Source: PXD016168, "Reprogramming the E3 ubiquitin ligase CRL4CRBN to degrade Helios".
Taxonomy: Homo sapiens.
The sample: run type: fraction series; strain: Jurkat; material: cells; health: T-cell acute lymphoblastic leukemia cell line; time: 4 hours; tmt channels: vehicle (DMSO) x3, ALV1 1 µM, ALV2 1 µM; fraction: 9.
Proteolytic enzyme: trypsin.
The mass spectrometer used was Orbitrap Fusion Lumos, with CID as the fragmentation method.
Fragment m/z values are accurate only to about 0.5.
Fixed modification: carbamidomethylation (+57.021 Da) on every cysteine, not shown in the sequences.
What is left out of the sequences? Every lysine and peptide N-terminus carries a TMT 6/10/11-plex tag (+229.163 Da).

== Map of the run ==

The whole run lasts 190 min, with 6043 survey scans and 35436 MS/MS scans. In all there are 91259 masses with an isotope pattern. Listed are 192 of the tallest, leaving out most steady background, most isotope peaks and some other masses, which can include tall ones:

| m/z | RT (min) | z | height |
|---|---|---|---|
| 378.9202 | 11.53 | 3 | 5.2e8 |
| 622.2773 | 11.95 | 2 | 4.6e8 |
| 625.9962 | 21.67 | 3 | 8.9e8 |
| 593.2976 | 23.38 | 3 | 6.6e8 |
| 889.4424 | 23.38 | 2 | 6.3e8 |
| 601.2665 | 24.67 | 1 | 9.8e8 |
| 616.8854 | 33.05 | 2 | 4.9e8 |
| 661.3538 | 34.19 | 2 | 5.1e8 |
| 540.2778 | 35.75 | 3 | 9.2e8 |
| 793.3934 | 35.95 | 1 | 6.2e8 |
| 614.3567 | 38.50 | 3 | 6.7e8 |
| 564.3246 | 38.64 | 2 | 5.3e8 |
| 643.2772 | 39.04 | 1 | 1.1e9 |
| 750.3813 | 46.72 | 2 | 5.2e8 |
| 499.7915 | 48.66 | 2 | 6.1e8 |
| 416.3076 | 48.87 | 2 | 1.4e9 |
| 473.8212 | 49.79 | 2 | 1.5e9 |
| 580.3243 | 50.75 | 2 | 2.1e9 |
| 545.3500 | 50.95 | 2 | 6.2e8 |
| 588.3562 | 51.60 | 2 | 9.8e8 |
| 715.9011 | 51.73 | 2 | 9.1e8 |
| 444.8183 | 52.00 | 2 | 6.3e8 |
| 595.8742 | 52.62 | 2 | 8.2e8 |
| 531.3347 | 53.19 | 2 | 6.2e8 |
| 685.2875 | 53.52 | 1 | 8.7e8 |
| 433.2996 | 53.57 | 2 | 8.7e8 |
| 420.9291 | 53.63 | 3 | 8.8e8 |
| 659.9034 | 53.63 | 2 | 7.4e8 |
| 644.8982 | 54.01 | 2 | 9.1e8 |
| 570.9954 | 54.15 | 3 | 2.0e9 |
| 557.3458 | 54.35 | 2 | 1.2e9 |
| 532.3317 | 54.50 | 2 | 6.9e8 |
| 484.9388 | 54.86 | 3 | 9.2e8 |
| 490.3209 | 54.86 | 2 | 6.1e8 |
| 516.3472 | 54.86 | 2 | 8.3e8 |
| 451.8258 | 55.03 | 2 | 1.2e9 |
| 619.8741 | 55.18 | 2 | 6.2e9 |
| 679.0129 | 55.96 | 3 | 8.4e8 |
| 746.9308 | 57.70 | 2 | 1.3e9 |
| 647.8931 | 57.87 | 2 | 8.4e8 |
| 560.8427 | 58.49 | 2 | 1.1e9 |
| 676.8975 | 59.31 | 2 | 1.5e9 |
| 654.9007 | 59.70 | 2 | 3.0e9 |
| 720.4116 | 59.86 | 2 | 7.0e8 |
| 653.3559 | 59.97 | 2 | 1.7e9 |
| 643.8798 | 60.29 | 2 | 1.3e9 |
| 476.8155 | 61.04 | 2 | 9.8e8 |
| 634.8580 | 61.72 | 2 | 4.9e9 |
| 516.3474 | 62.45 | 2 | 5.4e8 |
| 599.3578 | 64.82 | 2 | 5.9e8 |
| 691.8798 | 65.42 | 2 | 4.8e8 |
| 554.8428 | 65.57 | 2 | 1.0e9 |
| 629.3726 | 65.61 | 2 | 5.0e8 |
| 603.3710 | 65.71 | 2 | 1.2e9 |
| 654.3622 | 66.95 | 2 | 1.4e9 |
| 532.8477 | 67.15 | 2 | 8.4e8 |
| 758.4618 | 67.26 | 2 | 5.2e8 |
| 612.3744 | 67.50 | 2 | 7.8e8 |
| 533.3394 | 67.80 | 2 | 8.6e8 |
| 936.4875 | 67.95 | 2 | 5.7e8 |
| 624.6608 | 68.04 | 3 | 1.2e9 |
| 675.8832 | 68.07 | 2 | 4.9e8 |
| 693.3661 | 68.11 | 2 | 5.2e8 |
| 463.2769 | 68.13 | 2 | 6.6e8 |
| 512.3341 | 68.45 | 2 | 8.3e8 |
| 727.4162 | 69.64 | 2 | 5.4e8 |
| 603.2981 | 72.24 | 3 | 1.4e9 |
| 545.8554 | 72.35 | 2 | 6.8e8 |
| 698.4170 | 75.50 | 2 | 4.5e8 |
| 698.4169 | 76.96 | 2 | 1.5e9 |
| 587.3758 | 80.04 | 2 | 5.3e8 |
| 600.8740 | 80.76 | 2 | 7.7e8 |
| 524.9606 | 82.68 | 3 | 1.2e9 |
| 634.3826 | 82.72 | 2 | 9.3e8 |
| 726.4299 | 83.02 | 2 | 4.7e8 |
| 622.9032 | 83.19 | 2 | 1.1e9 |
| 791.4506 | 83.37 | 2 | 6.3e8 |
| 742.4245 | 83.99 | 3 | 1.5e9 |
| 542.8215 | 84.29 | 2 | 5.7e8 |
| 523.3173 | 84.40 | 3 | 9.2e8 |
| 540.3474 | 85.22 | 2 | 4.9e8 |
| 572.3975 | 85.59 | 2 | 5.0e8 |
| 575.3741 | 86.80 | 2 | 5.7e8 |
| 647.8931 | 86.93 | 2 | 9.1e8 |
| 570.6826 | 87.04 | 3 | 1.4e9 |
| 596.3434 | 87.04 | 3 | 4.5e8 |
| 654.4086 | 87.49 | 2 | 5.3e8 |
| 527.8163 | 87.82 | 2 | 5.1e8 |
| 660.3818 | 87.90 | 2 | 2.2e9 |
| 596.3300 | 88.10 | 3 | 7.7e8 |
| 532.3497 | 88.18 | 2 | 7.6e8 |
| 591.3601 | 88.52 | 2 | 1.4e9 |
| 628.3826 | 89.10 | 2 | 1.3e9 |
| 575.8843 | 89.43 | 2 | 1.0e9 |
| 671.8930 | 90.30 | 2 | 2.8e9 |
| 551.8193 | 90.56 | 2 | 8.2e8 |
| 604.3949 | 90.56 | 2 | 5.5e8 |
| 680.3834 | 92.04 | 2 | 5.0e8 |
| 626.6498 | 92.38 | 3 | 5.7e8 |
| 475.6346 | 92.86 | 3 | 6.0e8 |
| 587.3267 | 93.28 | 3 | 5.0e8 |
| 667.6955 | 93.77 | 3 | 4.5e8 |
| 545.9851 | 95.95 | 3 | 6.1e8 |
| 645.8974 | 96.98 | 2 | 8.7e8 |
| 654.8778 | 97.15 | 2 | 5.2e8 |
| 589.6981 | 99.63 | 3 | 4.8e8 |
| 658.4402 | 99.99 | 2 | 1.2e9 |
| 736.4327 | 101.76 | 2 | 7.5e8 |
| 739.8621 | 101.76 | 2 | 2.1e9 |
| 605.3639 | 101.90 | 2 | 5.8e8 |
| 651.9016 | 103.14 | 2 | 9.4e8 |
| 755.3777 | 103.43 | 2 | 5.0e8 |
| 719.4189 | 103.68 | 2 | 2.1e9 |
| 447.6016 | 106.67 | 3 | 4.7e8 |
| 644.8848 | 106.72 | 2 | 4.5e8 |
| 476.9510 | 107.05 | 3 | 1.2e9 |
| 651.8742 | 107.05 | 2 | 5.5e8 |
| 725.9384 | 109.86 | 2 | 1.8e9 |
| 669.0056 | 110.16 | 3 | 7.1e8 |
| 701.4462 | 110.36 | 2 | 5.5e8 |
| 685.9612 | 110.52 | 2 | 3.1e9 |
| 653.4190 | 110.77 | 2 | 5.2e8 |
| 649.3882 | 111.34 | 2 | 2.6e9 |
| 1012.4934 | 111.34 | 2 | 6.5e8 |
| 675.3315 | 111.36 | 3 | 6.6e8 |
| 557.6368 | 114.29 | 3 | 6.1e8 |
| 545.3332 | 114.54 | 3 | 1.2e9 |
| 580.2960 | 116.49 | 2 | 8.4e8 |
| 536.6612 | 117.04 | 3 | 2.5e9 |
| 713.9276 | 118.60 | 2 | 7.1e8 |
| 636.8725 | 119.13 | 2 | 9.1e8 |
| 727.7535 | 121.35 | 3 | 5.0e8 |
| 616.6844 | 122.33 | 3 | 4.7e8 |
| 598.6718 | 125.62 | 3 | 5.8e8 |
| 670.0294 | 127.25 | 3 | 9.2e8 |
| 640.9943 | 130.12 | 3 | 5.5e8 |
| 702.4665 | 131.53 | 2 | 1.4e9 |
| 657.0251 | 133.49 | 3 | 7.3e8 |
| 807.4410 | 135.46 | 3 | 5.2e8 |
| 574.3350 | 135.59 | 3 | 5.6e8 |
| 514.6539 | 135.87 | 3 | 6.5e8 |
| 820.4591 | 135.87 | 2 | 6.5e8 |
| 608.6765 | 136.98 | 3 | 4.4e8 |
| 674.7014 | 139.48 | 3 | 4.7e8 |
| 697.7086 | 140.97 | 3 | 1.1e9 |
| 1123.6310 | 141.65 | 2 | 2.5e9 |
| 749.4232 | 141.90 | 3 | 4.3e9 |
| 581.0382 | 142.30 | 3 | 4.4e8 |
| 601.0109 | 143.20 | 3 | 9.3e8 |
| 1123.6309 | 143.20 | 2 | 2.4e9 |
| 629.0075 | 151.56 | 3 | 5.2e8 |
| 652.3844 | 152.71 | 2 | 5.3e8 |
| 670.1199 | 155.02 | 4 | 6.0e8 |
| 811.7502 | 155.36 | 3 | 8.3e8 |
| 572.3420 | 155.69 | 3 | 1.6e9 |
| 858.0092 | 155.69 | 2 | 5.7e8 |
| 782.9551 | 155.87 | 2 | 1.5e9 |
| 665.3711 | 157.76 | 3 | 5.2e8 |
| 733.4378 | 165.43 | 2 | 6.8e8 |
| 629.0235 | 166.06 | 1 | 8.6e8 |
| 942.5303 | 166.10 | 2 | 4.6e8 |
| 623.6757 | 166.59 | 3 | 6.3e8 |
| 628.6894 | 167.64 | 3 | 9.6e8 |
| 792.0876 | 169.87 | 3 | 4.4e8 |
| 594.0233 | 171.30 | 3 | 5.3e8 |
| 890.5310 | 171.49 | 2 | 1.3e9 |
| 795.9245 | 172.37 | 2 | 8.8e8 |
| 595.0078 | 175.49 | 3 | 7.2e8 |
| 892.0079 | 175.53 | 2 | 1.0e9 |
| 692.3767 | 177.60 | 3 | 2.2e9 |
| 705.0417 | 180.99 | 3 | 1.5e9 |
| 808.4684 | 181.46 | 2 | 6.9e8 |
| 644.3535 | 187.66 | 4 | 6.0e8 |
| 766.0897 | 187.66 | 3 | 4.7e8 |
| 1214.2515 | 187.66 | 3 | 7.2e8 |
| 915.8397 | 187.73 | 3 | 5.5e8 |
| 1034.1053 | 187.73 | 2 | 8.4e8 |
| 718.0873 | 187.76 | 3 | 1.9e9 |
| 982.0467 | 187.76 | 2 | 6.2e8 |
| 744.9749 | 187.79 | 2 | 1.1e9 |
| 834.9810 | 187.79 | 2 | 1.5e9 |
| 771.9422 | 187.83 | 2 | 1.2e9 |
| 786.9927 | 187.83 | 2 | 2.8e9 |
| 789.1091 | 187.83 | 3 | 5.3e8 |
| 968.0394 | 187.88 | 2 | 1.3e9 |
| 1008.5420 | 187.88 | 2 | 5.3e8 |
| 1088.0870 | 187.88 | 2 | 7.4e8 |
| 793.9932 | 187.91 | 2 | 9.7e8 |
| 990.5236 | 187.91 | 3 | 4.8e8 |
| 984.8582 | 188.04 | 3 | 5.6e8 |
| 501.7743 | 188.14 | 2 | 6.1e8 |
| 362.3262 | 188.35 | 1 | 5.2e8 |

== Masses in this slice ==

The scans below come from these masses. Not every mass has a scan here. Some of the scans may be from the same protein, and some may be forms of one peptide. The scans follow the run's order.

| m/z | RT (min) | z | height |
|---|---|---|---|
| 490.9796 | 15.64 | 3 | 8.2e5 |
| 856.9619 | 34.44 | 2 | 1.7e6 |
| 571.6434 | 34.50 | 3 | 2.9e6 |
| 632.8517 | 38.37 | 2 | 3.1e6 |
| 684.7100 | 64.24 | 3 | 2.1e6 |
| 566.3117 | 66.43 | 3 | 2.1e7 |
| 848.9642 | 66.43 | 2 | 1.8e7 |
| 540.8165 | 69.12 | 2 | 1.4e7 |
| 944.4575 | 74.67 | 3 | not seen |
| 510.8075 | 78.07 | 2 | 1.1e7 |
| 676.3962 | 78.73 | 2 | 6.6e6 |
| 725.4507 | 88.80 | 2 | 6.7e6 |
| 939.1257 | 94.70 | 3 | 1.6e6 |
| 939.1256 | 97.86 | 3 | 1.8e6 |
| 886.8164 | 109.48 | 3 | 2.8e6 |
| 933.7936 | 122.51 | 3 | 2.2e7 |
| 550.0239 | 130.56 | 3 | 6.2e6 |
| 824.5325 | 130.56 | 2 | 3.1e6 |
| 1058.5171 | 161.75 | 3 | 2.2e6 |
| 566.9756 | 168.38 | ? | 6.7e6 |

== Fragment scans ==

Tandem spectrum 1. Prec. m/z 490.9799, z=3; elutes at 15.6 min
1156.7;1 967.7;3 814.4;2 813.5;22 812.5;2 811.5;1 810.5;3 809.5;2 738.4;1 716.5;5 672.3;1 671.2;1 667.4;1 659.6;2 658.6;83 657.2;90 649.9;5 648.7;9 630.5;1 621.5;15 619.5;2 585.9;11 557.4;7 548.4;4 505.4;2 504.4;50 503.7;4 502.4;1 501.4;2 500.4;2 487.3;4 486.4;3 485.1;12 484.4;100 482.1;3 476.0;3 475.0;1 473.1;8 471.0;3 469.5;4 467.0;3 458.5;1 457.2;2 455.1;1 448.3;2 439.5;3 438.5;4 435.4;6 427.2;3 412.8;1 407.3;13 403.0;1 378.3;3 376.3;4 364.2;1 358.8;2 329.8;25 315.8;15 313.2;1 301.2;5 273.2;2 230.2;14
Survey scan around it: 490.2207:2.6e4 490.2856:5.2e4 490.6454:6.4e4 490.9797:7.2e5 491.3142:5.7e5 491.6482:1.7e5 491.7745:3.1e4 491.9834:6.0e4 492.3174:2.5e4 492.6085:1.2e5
Matched peaks: 484.4 = b5(2+); 658.6 = b2; 504.4 = y2; 329.8 = b2(2+); 813.5 = y5; 407.3 = y5(2+); 485.1 = prec-H2O(3+); 585.9 = y6(2+); 716.5 = y4; 301.2 = b1; 548.4 = b6(2+); 376.3 = y1; 487.3 = y2-NH3; 486.4 = y2-H2O; 378.3 = b3(2+); 967.7 = b5; 619.5 = y3; 273.2 = a1; 505.4 = y2 isotope; 659.6 = b2 isotope; 814.4 = y5 isotope
Proposed peptide: AKPPDQK, probability 99%

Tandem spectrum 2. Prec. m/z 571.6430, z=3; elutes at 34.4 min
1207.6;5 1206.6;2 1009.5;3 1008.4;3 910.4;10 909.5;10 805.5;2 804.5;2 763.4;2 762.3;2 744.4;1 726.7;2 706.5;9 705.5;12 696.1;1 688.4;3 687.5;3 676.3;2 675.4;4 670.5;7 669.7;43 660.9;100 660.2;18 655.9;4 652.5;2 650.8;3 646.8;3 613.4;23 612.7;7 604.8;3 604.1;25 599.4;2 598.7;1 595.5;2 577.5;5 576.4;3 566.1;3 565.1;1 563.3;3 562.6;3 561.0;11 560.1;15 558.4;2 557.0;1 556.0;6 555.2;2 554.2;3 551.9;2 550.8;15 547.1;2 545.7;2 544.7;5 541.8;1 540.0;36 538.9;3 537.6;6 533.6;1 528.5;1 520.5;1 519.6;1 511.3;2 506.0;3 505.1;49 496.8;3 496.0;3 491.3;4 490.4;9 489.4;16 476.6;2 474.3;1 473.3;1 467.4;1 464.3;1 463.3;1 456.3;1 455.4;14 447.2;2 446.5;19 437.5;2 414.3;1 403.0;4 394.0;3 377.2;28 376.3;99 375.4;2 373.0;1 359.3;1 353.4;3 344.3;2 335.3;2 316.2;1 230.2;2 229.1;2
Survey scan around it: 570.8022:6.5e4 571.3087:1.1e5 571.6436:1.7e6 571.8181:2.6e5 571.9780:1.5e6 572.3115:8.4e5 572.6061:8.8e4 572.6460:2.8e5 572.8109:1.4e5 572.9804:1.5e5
Matched peaks: 376.3 = y1; 505.1 = b7(2+); 669.7 = b10(2+); 377.2 = y1 isotope; 446.5 = b6-H2O(2+); 660.2 = b10-H2O(2+); 489.4 = y2; 455.4 = b6(2+); 705.5 = y4; 909.5 = b6; 612.7 = b9(2+); 1207.6 = b9-NH3; 675.4 = b4; 687.5 = y4-H2O; 576.4 = y3; 1008.4 = b7; 1206.6 = b9-H2O; 558.4 = y3-H2O; 804.5 = y5
Proposed peptide: ETTNSM(ox)VESIK, probability 99%

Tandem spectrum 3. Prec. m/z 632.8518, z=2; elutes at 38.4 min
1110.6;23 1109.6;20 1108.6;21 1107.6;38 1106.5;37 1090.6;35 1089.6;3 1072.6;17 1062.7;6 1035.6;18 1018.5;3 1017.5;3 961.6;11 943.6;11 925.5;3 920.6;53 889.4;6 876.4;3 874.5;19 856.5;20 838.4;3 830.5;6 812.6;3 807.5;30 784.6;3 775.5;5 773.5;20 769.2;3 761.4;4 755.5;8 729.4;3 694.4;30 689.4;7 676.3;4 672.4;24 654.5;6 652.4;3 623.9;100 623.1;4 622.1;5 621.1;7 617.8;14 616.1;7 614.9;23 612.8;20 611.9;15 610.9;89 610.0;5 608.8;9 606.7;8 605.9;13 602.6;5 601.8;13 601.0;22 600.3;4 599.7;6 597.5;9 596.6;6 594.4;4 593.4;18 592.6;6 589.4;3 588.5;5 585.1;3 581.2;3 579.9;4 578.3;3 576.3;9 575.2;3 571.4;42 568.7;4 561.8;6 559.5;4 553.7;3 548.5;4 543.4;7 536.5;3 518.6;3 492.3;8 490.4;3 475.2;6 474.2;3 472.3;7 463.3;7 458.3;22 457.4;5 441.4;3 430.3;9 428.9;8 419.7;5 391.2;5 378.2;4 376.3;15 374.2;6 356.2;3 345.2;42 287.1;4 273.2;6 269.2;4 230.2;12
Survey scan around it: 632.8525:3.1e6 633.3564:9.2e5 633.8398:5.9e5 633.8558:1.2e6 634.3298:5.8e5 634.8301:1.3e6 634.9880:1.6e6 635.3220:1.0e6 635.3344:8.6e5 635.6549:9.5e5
Matched peaks: 623.9 = prec-H2O(2+); 920.6 = y8; 571.4 = b3; 345.2 = b1; 1090.6 = b8; 694.4 = y6; 807.5 = y7; 672.4 = b4; 458.3 = b2; 773.5 = b5; 856.5 = b6-H2O; 874.5 = b6; 593.4 = y5; 1072.6 = b8-H2O; 943.6 = b7-H2O; 961.6 = b7; 430.3 = a2; 576.3 = y5-NH3; 492.3 = y4; 755.5 = b5-H2O; 543.4 = a3; 374.2 = y3-NH3; 654.5 = b4-H2O; 391.2 = y3; 287.1 = y2-NH3; 594.4 = y5 isotope; 474.2 = y4-H2O
Proposed peptide: DLLTTTSER, probability 99%

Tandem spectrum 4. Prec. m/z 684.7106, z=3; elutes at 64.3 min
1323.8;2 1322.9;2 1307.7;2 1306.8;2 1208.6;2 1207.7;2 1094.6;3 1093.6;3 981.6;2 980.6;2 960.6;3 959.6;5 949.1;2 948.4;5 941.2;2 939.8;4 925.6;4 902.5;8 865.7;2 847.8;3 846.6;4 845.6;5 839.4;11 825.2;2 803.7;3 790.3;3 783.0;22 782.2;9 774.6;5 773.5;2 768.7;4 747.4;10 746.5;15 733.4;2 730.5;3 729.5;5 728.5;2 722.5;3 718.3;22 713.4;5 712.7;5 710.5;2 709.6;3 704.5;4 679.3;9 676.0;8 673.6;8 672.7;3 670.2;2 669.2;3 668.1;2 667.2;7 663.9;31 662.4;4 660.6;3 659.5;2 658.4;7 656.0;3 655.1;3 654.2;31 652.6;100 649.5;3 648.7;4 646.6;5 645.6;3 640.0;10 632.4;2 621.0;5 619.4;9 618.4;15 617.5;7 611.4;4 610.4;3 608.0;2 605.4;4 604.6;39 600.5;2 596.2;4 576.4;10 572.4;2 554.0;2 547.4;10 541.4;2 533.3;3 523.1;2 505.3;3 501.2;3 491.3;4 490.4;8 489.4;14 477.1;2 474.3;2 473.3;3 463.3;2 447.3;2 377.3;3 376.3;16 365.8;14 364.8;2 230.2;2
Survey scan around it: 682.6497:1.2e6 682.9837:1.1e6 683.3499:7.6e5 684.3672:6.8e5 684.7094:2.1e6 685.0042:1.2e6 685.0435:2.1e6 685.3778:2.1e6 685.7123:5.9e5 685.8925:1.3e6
Matched peaks: 604.6 = b8(2+); 654.2 = b9(2+); 718.3 = b10(2+); 376.3 = y1; 618.4 = y3; 746.5 = y4; 489.4 = y2; 365.8 = b4(2+); 839.4 = b12(2+); 547.4 = b7(2+); 782.2 = b11(2+); 729.5 = y4-NH3; 845.6 = y5; 713.4 = b4-NH3; 959.6 = y6; 377.3 = y1 isotope; 473.3 = a2; 1093.6 = b7; 960.6 = y6 isotope; 501.2 = b2; 728.5 = y4-H2O
Proposed peptide: RDNDSYINVQEIK, probability 99%

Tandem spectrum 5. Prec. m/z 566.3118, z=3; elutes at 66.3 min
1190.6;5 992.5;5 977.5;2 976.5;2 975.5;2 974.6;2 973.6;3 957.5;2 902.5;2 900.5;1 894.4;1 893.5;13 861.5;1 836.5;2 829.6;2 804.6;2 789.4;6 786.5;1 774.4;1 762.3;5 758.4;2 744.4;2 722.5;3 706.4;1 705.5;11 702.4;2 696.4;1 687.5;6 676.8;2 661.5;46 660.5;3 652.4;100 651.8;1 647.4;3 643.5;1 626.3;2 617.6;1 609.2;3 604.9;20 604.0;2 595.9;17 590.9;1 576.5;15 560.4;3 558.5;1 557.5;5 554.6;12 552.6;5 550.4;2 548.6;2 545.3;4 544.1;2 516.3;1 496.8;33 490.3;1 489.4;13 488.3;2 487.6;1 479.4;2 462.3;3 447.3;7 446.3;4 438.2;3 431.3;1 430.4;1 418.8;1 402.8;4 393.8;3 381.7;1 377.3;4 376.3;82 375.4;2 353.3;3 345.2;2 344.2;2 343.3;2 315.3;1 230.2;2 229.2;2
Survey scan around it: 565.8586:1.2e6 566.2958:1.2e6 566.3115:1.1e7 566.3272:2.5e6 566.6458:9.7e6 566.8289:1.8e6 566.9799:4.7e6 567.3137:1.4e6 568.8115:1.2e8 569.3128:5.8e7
Against scan 2, the neutral mass is about 15.99 Da lighter. Recurring here: that scan's y1, y2, y3, y4 and y5. Shifted by that mass, divided by the ion's charge: that scan's b6 to 893.5, b6(2+) to 447.3, b7 to 992.5, b7(2+) to 496.8, b9(2+) to 604.9.
Matched peaks: 652.4 = b10-H2O(2+); 376.3 = y1; 661.5 = b10(2+); 496.8 = b7(2+); 604.9 = b9(2+); 595.9 = b9-H2O(2+); 576.5 = y3; 489.4 = y2; 893.5 = b6; 705.5 = y4; 447.3 = b6(2+); 687.5 = y4-H2O; 762.3 = b5; 1190.6 = b9-H2O; 992.5 = b7; 377.3 = y1 isotope; 402.8 = y5(2+); 438.2 = b6-H2O(2+); 393.8 = y5-H2O(2+); 353.3 = y4(2+); 647.4 = a4; 804.6 = y5; 894.4 = b6 isotope; 706.4 = y4 isotope; 490.3 = y2 isotope
Proposed peptide: ETTNSMVESIK, probability 99%

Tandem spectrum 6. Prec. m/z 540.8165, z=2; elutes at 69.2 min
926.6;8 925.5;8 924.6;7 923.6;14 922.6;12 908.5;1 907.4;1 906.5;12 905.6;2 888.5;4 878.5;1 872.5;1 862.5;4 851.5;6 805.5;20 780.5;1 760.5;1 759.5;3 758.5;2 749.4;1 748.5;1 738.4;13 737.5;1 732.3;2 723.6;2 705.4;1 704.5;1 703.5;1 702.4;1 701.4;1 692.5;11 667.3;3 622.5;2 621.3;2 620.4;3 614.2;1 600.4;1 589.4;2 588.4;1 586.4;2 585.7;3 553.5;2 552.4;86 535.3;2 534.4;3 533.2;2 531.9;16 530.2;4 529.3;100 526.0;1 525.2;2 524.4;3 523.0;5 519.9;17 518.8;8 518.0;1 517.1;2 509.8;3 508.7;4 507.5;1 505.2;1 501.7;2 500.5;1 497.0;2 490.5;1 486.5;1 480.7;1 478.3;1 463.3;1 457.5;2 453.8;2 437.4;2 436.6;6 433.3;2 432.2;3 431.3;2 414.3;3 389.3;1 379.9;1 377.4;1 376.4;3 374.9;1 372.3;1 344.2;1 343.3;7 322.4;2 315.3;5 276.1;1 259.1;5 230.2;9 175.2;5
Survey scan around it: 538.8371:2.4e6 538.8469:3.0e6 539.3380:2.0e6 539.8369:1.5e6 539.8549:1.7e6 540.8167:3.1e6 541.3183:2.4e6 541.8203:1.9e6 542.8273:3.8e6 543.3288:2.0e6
Matched peaks: 529.3 = b3; 552.4 = y4; 805.5 = b5; 531.9 = prec-H2O(2+); 738.4 = y6; 906.5 = b6; 692.5 = b4; 343.3 = b1; 175.2 = y1; 259.1 = y2-NH3; 315.3 = a1; 530.2 = b3 isotope; 888.5 = b6-H2O; 414.3 = b2; 667.3 = y5; 534.4 = y4-H2O; 553.5 = y4 isotope; 907.4 = b6 isotope
Proposed peptide: IADYLTR, probability 99%

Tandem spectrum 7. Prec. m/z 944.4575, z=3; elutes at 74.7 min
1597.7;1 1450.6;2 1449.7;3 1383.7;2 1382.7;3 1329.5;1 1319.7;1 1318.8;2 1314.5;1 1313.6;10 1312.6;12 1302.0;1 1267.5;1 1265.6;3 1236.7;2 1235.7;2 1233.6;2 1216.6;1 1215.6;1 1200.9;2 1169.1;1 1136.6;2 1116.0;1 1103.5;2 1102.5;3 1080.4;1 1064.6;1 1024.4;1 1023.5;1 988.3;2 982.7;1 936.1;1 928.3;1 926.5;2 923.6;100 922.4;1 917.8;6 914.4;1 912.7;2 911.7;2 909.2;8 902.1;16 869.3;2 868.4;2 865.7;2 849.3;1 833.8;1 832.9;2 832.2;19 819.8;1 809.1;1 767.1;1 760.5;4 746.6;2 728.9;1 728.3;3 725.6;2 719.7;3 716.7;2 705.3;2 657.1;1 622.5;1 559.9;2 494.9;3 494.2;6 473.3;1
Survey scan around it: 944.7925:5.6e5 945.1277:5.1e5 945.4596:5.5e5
Matched peaks: 1312.6 = y11; 1313.6 = y11 isotope; 760.5 = b12(2+); 1102.5 = y9; 1449.7 = y12; 1382.7 = b11; 1383.7 = b11 isotope; 865.7 = b14(2+); 1450.6 = y12 isotope; 1103.5 = y9 isotope
Proposed peptide: SAM(ox)SVQSSLVM(ox)HPIYAYGSEEQR, probability 99%

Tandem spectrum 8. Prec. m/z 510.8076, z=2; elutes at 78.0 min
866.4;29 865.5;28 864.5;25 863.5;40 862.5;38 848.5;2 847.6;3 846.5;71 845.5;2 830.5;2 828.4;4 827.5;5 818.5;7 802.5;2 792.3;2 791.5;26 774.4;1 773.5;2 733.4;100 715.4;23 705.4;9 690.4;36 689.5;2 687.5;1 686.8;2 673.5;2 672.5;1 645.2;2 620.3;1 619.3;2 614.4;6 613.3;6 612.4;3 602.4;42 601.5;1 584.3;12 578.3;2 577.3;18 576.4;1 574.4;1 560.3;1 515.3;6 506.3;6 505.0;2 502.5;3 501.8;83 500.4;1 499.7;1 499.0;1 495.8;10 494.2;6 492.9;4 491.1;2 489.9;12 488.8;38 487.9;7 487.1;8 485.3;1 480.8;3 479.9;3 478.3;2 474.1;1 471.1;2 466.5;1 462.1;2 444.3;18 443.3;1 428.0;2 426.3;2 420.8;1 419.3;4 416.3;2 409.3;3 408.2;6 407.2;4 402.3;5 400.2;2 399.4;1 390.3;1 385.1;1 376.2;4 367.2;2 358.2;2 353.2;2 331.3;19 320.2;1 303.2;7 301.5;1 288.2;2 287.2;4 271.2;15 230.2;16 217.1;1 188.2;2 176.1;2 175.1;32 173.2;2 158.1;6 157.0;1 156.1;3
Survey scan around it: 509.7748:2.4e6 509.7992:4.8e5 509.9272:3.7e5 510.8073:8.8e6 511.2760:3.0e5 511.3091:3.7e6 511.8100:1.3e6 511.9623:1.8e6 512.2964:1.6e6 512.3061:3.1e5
Matched peaks: 733.4 = b5; 501.8 = prec-H2O(2+); 846.5 = b6; 602.4 = b4; 690.4 = y6; 175.1 = y1; 715.4 = b5-H2O; 331.3 = b1; 577.3 = y5; 444.3 = b2; 271.2 = y2-NH3; 584.3 = b4-H2O; 705.4 = a5; 303.2 = a1; 515.3 = b3; 506.3 = y4; 158.1 = y1-NH3; 402.3 = y3-NH3; 419.3 = y3; 847.6 = b6 isotope; 416.3 = a2; 578.3 = y5 isotope
Proposed peptide: TLASMLR, probability 99%

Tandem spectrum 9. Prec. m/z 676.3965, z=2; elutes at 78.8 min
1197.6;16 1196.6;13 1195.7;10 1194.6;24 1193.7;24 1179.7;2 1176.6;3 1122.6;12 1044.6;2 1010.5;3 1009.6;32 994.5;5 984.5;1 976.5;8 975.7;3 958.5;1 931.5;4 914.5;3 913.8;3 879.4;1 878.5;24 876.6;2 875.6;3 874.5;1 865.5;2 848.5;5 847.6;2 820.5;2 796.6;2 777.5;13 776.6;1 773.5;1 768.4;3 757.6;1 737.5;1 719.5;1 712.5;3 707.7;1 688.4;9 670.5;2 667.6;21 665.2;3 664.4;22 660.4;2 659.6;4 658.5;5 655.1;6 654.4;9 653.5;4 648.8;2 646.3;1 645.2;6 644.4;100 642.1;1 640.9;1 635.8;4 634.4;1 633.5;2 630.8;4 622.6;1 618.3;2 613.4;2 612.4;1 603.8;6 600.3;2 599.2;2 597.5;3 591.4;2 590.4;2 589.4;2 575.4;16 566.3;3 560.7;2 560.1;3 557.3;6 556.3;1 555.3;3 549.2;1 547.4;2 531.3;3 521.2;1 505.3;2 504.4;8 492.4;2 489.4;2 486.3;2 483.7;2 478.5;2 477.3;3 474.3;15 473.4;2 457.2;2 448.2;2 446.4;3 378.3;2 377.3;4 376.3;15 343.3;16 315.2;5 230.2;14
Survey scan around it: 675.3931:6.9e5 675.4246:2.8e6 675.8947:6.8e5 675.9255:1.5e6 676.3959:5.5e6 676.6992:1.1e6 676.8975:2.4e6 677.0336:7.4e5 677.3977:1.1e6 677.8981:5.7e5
Matched peaks: 1009.6 = y6; 878.5 = y5; 664.4 = y3; 667.6 = prec-H2O(2+); 575.4 = b3; 343.3 = b1; 376.3 = y1; 474.3 = b2; 777.5 = y4; 688.4 = b4; 976.5 = b6; 504.4 = y2; 557.3 = b3-H2O; 848.5 = b5; 315.2 = a1; 377.3 = y1 isotope; 665.2 = y3 isotope; 446.4 = a2; 1010.5 = y6 isotope; 486.3 = y2-H2O; 505.3 = y2 isotope; 879.4 = y5 isotope
Proposed peptide: LMTICQK, probability 99%

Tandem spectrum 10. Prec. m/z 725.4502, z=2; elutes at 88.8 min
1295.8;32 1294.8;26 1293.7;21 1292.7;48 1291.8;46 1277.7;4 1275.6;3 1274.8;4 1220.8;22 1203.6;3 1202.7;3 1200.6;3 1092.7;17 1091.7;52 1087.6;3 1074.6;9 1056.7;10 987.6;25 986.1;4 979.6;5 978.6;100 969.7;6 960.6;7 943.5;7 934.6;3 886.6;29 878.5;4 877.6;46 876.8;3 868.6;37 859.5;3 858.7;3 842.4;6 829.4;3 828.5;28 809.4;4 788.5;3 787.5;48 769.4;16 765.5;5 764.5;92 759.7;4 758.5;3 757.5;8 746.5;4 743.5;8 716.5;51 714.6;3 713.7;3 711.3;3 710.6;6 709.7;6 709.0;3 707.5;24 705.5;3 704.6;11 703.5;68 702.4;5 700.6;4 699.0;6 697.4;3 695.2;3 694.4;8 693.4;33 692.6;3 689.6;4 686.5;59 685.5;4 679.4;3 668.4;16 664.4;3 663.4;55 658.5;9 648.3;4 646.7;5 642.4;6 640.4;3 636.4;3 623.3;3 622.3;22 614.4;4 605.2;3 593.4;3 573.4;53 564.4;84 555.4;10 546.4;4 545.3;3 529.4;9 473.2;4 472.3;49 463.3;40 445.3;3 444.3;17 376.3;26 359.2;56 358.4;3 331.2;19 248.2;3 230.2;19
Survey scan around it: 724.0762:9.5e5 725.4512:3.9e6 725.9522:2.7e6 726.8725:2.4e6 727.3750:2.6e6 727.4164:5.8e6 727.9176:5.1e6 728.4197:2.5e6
Matched peaks: 978.6 = y7; 764.5 = y5; 564.4 = y3; 686.5 = b4; 359.2 = b1; 663.4 = y4; 573.4 = b3; 1091.7 = y8; 716.5 = prec-H2O(2+); 472.3 = b2; 787.5 = b5; 877.6 = y6; 463.3 = y2; 868.6 = b6-H2O; 886.6 = b6; 376.3 = y1; 987.6 = b7; 331.2 = a1; 1092.7 = y8 isotope; 444.3 = a2; 668.4 = b4-H2O; 769.4 = b5-H2O; 555.4 = b3-H2O; 1056.7 = b8-H2O; 658.5 = a4; 1074.6 = b8; 960.6 = y7-H2O; 969.7 = b7-H2O; 979.6 = y7 isotope; 765.5 = y5 isotope; 473.2 = b2 isotope; 878.5 = y6 isotope; 746.5 = y5-H2O; 545.3 = a3; 664.4 = y4 isotope; 788.5 = b5 isotope
Proposed peptide: EITLTVTSK, probability 99%

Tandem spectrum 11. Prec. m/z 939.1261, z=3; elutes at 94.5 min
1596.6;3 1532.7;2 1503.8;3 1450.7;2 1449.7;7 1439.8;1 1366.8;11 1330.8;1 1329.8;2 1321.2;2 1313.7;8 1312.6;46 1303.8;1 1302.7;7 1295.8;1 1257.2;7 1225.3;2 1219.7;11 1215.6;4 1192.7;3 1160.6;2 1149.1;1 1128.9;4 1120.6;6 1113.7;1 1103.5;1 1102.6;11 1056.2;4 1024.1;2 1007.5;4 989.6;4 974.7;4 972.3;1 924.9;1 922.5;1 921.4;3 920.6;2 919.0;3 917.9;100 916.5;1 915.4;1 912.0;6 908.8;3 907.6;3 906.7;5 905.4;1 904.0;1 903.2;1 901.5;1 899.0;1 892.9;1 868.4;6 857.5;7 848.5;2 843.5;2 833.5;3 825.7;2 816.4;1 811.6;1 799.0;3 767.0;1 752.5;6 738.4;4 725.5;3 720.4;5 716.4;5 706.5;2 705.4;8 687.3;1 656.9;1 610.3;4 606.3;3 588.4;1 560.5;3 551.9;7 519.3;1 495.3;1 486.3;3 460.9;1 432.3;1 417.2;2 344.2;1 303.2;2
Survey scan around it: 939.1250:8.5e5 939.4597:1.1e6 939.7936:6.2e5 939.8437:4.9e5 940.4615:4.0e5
Compared with scan 7, the neutral mass is about 15.99 Da lighter. The peaks in common include scan 7's y9, y11 and y12. Shifted by that mass, divided by the ion's charge: scan 7's b11 to 1366.8, b12(2+) to 752.5, b14(2+) to 857.5.
Matched peaks: 1312.6 = y11; 1102.6 = y9; 1219.7 = b10; 1366.8 = b11; 705.4 = y6 or b5; 1313.7 = y11 isotope; 857.5 = b14(2+); 1257.2 = b21(2+); 1449.7 = y12; 1120.6 = b9; 868.4 = y7; 752.5 = b12(2+); 716.4 = y12-H2O(2+); 974.7 = b16(2+); 989.6 = b8-H2O; 1215.6 = y10; 1007.5 = b8; 606.3 = b4; 833.5 = b6; 725.5 = y12(2+); 921.4 = y8-H2O; 1596.6 = y13; 1192.7 = b20(2+); 799.0 = y13(2+); 1503.8 = b12; 1321.2 = b22(2+); 1450.7 = y12 isotope; 920.6 = b7; 1103.5 = y9 isotope; 922.5 = y8-H2O isotope
Proposed peptide: SAMSVQSSLVM(ox)HPIYAYGSEEQR, probability 99%

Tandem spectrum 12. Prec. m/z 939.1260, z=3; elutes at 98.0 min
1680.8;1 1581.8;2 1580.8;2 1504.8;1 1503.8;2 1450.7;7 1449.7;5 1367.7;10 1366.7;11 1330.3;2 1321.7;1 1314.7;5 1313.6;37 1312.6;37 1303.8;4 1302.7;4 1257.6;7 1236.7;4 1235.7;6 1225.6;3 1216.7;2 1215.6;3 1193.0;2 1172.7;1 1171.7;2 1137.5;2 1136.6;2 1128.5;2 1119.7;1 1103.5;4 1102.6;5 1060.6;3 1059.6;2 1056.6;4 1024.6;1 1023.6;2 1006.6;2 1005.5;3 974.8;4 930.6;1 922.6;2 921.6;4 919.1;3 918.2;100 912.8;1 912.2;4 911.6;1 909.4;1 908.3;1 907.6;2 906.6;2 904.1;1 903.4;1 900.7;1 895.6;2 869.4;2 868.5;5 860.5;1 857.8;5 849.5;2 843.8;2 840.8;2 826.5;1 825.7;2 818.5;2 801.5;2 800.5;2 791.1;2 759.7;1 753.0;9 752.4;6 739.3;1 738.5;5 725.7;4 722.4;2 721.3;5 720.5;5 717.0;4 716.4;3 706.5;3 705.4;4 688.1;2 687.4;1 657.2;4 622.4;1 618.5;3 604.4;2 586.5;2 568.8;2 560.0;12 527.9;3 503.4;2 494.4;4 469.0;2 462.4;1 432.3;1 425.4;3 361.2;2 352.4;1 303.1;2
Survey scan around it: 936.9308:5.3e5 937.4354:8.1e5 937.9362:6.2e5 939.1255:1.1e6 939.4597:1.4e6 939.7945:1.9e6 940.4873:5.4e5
Same precursor as scan 11, but 3 min later. A modification may sit on another residue here, which would move the fragments between the two sites. Recurring here: that scan's b11, b12, b12(2+), y7, y9, y10, y11 and y12.
Matched peaks: 1313.6 = y11 isotope; 1312.6 = y11; 1366.7 = b11; 1367.7 = b11 isotope; 1235.7 = b10; 752.4 = b12(2+); 721.3 = b5; 868.5 = y7; 1102.6 = y9; 1449.7 = y12; 1103.5 = y9 isotope; 705.4 = y6; 1236.7 = b10 isotope; 716.4 = y12-H2O(2+); 1215.6 = y10; 1005.5 = b8-H2O; 1581.8 = y13 isotope; 1216.7 = y10 isotope; 1580.8 = y13; 303.1 = y2; 849.5 = b6; 1006.6 = b8-H2O isotope; 1503.8 = b12; 869.4 = y7 isotope; 722.4 = b5 isotope; 1504.8 = b12 isotope
Proposed peptide: SAM(ox)SVQSSLVMHPIYAYGSEEQR, probability 99%

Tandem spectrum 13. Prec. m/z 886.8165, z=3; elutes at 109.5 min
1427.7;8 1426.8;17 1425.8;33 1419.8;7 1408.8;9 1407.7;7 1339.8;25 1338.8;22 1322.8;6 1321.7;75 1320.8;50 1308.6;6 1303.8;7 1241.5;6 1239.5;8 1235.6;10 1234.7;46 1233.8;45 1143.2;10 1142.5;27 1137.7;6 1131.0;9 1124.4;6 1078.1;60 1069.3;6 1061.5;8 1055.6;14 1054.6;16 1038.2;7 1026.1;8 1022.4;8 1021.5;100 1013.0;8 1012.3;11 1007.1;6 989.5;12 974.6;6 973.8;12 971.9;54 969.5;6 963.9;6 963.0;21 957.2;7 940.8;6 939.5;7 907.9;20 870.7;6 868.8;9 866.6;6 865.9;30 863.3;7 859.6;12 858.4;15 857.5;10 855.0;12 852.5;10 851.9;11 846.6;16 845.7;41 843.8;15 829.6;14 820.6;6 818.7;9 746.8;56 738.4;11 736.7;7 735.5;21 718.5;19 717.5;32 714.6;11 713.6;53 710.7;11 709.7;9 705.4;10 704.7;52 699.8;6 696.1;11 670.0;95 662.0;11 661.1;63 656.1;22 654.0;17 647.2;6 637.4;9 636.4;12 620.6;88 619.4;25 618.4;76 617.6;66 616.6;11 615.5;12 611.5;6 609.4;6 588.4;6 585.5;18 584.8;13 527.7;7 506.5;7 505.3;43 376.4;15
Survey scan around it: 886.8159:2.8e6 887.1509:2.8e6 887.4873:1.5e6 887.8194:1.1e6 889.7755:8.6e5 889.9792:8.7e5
Matched peaks: 1021.5 = b17(2+); 670.0 = b11(2+); 620.6 = b10(2+); 618.4 = y3; 617.6 = y8(2+); 661.1 = y9(2+) or b11-H2O(2+); 971.9 = b16(2+); 713.6 = b12(2+); 1320.8 = y9; 1233.8 = y8; 505.3 = y2; 845.7 = y5; 1425.8 = b12; 717.5 = y4; 1142.5 = b19(2+); 619.4 = y3 isotope; 1338.8 = b11; 735.5 = b5; 718.5 = y4 isotope; 1426.8 = b12 isotope; 846.6 = y5 isotope; 1054.6 = b8; 376.4 = y1; 843.8 = b14(2+); 584.8 = b9(2+); 973.8 = y6; 636.4 = b4; 1012.3 = y16(2+) or b17-H2O(2+); 710.7 = y10(2+); 1061.5 = y17(2+); 1239.5 = b10; 1303.8 = y9-NH3; 736.7 = b5 isotope; 939.5 = b7; 1419.8 = y10; 506.5 = y2 isotope; 974.6 = y6 isotope; 611.5 = b10-H2O(2+)
Proposed peptide: LGHVVM(ox)GN(deam)NAVSPYQQVIEK, probability 85%; or LGHVVM(ox)GNN(deam)AVSPYQQVIEK, probability 10%

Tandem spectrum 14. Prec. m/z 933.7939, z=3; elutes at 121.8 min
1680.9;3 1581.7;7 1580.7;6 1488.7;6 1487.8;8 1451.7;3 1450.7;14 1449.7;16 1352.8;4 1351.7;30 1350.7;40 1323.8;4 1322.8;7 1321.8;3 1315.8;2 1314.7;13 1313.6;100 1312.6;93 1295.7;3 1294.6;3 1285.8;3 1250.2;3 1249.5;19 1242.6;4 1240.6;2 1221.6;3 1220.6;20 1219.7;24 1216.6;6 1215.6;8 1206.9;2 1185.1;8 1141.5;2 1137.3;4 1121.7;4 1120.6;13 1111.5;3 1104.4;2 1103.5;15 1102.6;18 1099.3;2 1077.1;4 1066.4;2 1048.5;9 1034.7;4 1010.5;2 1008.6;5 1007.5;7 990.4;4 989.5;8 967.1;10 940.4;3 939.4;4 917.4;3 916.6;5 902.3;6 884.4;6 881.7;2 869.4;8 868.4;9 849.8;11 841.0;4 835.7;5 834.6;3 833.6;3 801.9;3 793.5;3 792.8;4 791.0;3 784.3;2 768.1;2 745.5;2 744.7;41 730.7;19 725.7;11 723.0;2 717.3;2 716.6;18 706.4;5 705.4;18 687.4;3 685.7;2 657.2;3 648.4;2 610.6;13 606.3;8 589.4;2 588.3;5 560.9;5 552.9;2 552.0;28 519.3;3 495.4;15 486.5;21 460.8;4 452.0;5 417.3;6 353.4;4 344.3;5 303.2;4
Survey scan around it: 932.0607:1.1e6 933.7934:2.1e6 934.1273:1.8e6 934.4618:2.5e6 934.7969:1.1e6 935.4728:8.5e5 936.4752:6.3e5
Compared with scan 12, the neutral mass is about 16.00 Da lighter. The peaks in common include scan 12's y2, y7, y10, y11, y12 and y13. Moved by the same mass, divided by the ion's charge: that scan's b6 to 833.6, b10 to 1219.7, b11 to 1350.7, b12 to 1487.8, b12(2+) to 744.7.
Matched peaks: 1312.6 = y11; 744.7 = b12(2+); 1350.7 = b11; 1351.7 = b11 isotope; 552.0 = y9(2+); 1219.7 = b10; 1220.6 = b10 isotope; 1249.5 = b21(2+); 705.4 = y6 or b5; 716.6 = y12-H2O(2+); 1102.6 = b9-H2O or y9; 1449.7 = y12; 1450.7 = y12 isotope; 610.6 = b10(2+); 1120.6 = b9 or b19(2+); 725.7 = y12(2+); 849.8 = b14(2+); 868.4 = y7; 1048.5 = y18(2+) or b17(2+); 989.5 = b8-H2O; 1487.8 = b12; 606.3 = b4; 1215.6 = y10; 1581.7 = y13 isotope; 1007.5 = b8; 1580.7 = y13; 1488.7 = b12 isotope; 1216.6 = y10 isotope; 1008.6 = b8 isotope; 588.3 = b4-H2O; 990.4 = b8-H2O isotope; 303.2 = y2; 939.4 = y8; 519.3 = b3; 833.6 = b6; 1295.7 = y11-NH3; 1294.6 = y11-H2O; 791.0 = y13(2+); 1680.9 = b14-NH3; 589.4 = b4-H2O isotope
Proposed peptide: SAMSVQSSLVMHPIYAYGSEEQR, probability 99%

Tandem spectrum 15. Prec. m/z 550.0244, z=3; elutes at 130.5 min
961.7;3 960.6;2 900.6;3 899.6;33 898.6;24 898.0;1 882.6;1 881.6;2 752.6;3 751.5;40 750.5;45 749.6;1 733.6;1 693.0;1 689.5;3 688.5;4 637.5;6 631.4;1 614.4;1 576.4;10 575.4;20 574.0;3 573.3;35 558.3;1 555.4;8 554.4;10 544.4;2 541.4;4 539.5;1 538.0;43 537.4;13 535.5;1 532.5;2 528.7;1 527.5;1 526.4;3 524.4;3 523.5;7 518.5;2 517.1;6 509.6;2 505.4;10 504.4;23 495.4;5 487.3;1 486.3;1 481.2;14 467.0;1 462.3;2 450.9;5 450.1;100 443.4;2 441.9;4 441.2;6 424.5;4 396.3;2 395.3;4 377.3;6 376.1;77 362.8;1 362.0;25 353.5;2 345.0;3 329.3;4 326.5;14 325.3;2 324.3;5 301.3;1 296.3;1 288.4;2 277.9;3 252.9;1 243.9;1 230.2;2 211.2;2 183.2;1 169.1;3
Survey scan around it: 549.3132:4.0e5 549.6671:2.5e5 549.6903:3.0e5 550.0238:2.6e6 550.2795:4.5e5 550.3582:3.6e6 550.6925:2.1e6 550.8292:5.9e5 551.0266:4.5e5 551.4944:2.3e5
Matched peaks: 450.1 = y6(2+); 376.1 = b5(2+); 750.5 = b5; 573.3 = b9(2+); 898.6 = y6; 504.4 = y2; 575.4 = y3; 326.5 = b4(2+); 481.2 = b7(2+); 537.4 = b8(2+) or b3-NH3; 505.4 = y2 isotope; 576.4 = y3 isotope; 554.4 = b3; 329.3 = b1; 688.5 = y4; 526.4 = a3; 960.6 = b7
Proposed peptide: VPQPVPLIAQK, probability 99%

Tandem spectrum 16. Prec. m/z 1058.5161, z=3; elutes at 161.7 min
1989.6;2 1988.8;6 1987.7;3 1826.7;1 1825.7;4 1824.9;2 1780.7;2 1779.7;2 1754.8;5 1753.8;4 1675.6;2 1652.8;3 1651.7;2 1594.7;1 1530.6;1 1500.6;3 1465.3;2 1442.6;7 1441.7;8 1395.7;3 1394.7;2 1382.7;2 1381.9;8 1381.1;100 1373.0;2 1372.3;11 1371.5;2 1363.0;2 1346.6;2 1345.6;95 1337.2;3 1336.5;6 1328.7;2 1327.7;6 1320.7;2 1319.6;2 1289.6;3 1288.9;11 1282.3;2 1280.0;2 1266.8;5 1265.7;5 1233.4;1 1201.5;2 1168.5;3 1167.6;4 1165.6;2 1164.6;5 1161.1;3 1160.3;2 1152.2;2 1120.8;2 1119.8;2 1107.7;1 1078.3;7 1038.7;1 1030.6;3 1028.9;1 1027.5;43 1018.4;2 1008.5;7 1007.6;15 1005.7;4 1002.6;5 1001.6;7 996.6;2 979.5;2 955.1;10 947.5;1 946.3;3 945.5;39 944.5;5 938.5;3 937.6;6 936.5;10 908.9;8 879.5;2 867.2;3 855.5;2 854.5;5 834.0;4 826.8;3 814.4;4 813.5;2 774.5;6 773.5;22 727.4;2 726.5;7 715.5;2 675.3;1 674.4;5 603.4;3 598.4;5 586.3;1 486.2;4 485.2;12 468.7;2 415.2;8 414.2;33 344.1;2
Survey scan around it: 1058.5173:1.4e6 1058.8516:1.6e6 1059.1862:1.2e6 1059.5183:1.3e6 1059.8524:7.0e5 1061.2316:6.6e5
Matched peaks: 1381.1 = b22(2+); 1345.6 = b21(2+); 414.2 = y4; 773.5 = b6; 1007.6 = b8; 485.2 = y5 or b3-NH3; 1288.9 = b20(2+); 955.1 = b15(2+); 936.5 = b7; 1441.7 = b11; 1442.6 = b11 isotope; 1001.6 = y9; 1008.5 = b8 isotope; 726.5 = y7; 937.6 = b7 isotope; 774.5 = b6 isotope; 854.5 = y8; 1265.7 = y11; 1164.6 = y10; 1002.6 = y9 isotope; 598.4 = y6; 674.4 = b5; 1167.6 = b9; 1005.7 = b16(2+); 867.2 = y15(2+); 603.4 = b4; 1168.5 = b9 isotope; 1165.6 = y10 isotope; 996.6 = b16-H2O(2+); 1779.7 = b14; 727.4 = y7 isotope; 855.5 = y8 isotope; 1780.7 = b14 isotope; 675.3 = b5 isotope
Proposed peptide: NASTAVYACCNPIQETYFQQLAPAAR, probability 99%

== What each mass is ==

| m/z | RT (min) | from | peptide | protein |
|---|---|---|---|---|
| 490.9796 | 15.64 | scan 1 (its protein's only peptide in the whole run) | AKPPDQK | SYNCRIP (rests on one peptide) |
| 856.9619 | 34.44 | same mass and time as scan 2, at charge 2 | ETTNSM(ox)VESIK | OSBPL9 |
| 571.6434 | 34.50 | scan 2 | ETTNSM(ox)VESIK | OSBPL9 |
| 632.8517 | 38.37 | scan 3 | DLLTTTSER | SETX |
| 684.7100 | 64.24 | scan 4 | RDNDSYINVQEIK | SETX |
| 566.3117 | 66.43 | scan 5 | ETTNSMVESIK | OSBPL9 |
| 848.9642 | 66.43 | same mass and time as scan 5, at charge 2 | ETTNSMVESIK | OSBPL9 |
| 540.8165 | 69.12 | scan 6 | IADYLTR | CIP2A |
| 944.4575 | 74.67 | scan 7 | SAM(ox)SVQSSLVM(ox)HPIYAYGSEEQR | GCDH |
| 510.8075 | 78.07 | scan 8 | TLASMLR | CIP2A |
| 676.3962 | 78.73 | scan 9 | LMTICQK | PRPF18 |
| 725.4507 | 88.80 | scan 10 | EITLTVTSK | SETX |
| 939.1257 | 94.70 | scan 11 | SAMSVQSSLVM(ox)HPIYAYGSEEQR | GCDH |
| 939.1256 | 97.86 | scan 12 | SAM(ox)SVQSSLVMHPIYAYGSEEQR | GCDH |
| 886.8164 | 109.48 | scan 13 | LGHVVM(ox)GN(deam)NAVSPYQQVIEK (site uncertain) | EIF3E |
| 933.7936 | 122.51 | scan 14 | SAMSVQSSLVMHPIYAYGSEEQR | GCDH |
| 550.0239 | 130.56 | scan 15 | VPQPVPLIAQK | SETX |
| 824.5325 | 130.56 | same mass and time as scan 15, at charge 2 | VPQPVPLIAQK | SETX |
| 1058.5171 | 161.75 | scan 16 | NASTAVYACCNPIQETYFQQLAPAAR | HPS4 |
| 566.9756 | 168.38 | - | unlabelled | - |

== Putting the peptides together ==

- Scans 3, 4, 10 and 15: 4 peptides of Probable helicase senataxin (SETX, Q7Z333). These scans cover residues 1637-1647, 1918-1926, 2309-2321 and 2517-2525 of its 2677 residues.
- Scans 6 and 8: 2 peptides of Protein CIP2A (CIP2A, Q8TCG1). These scans cover residues 267-273 and 674-680 of its 905 residues.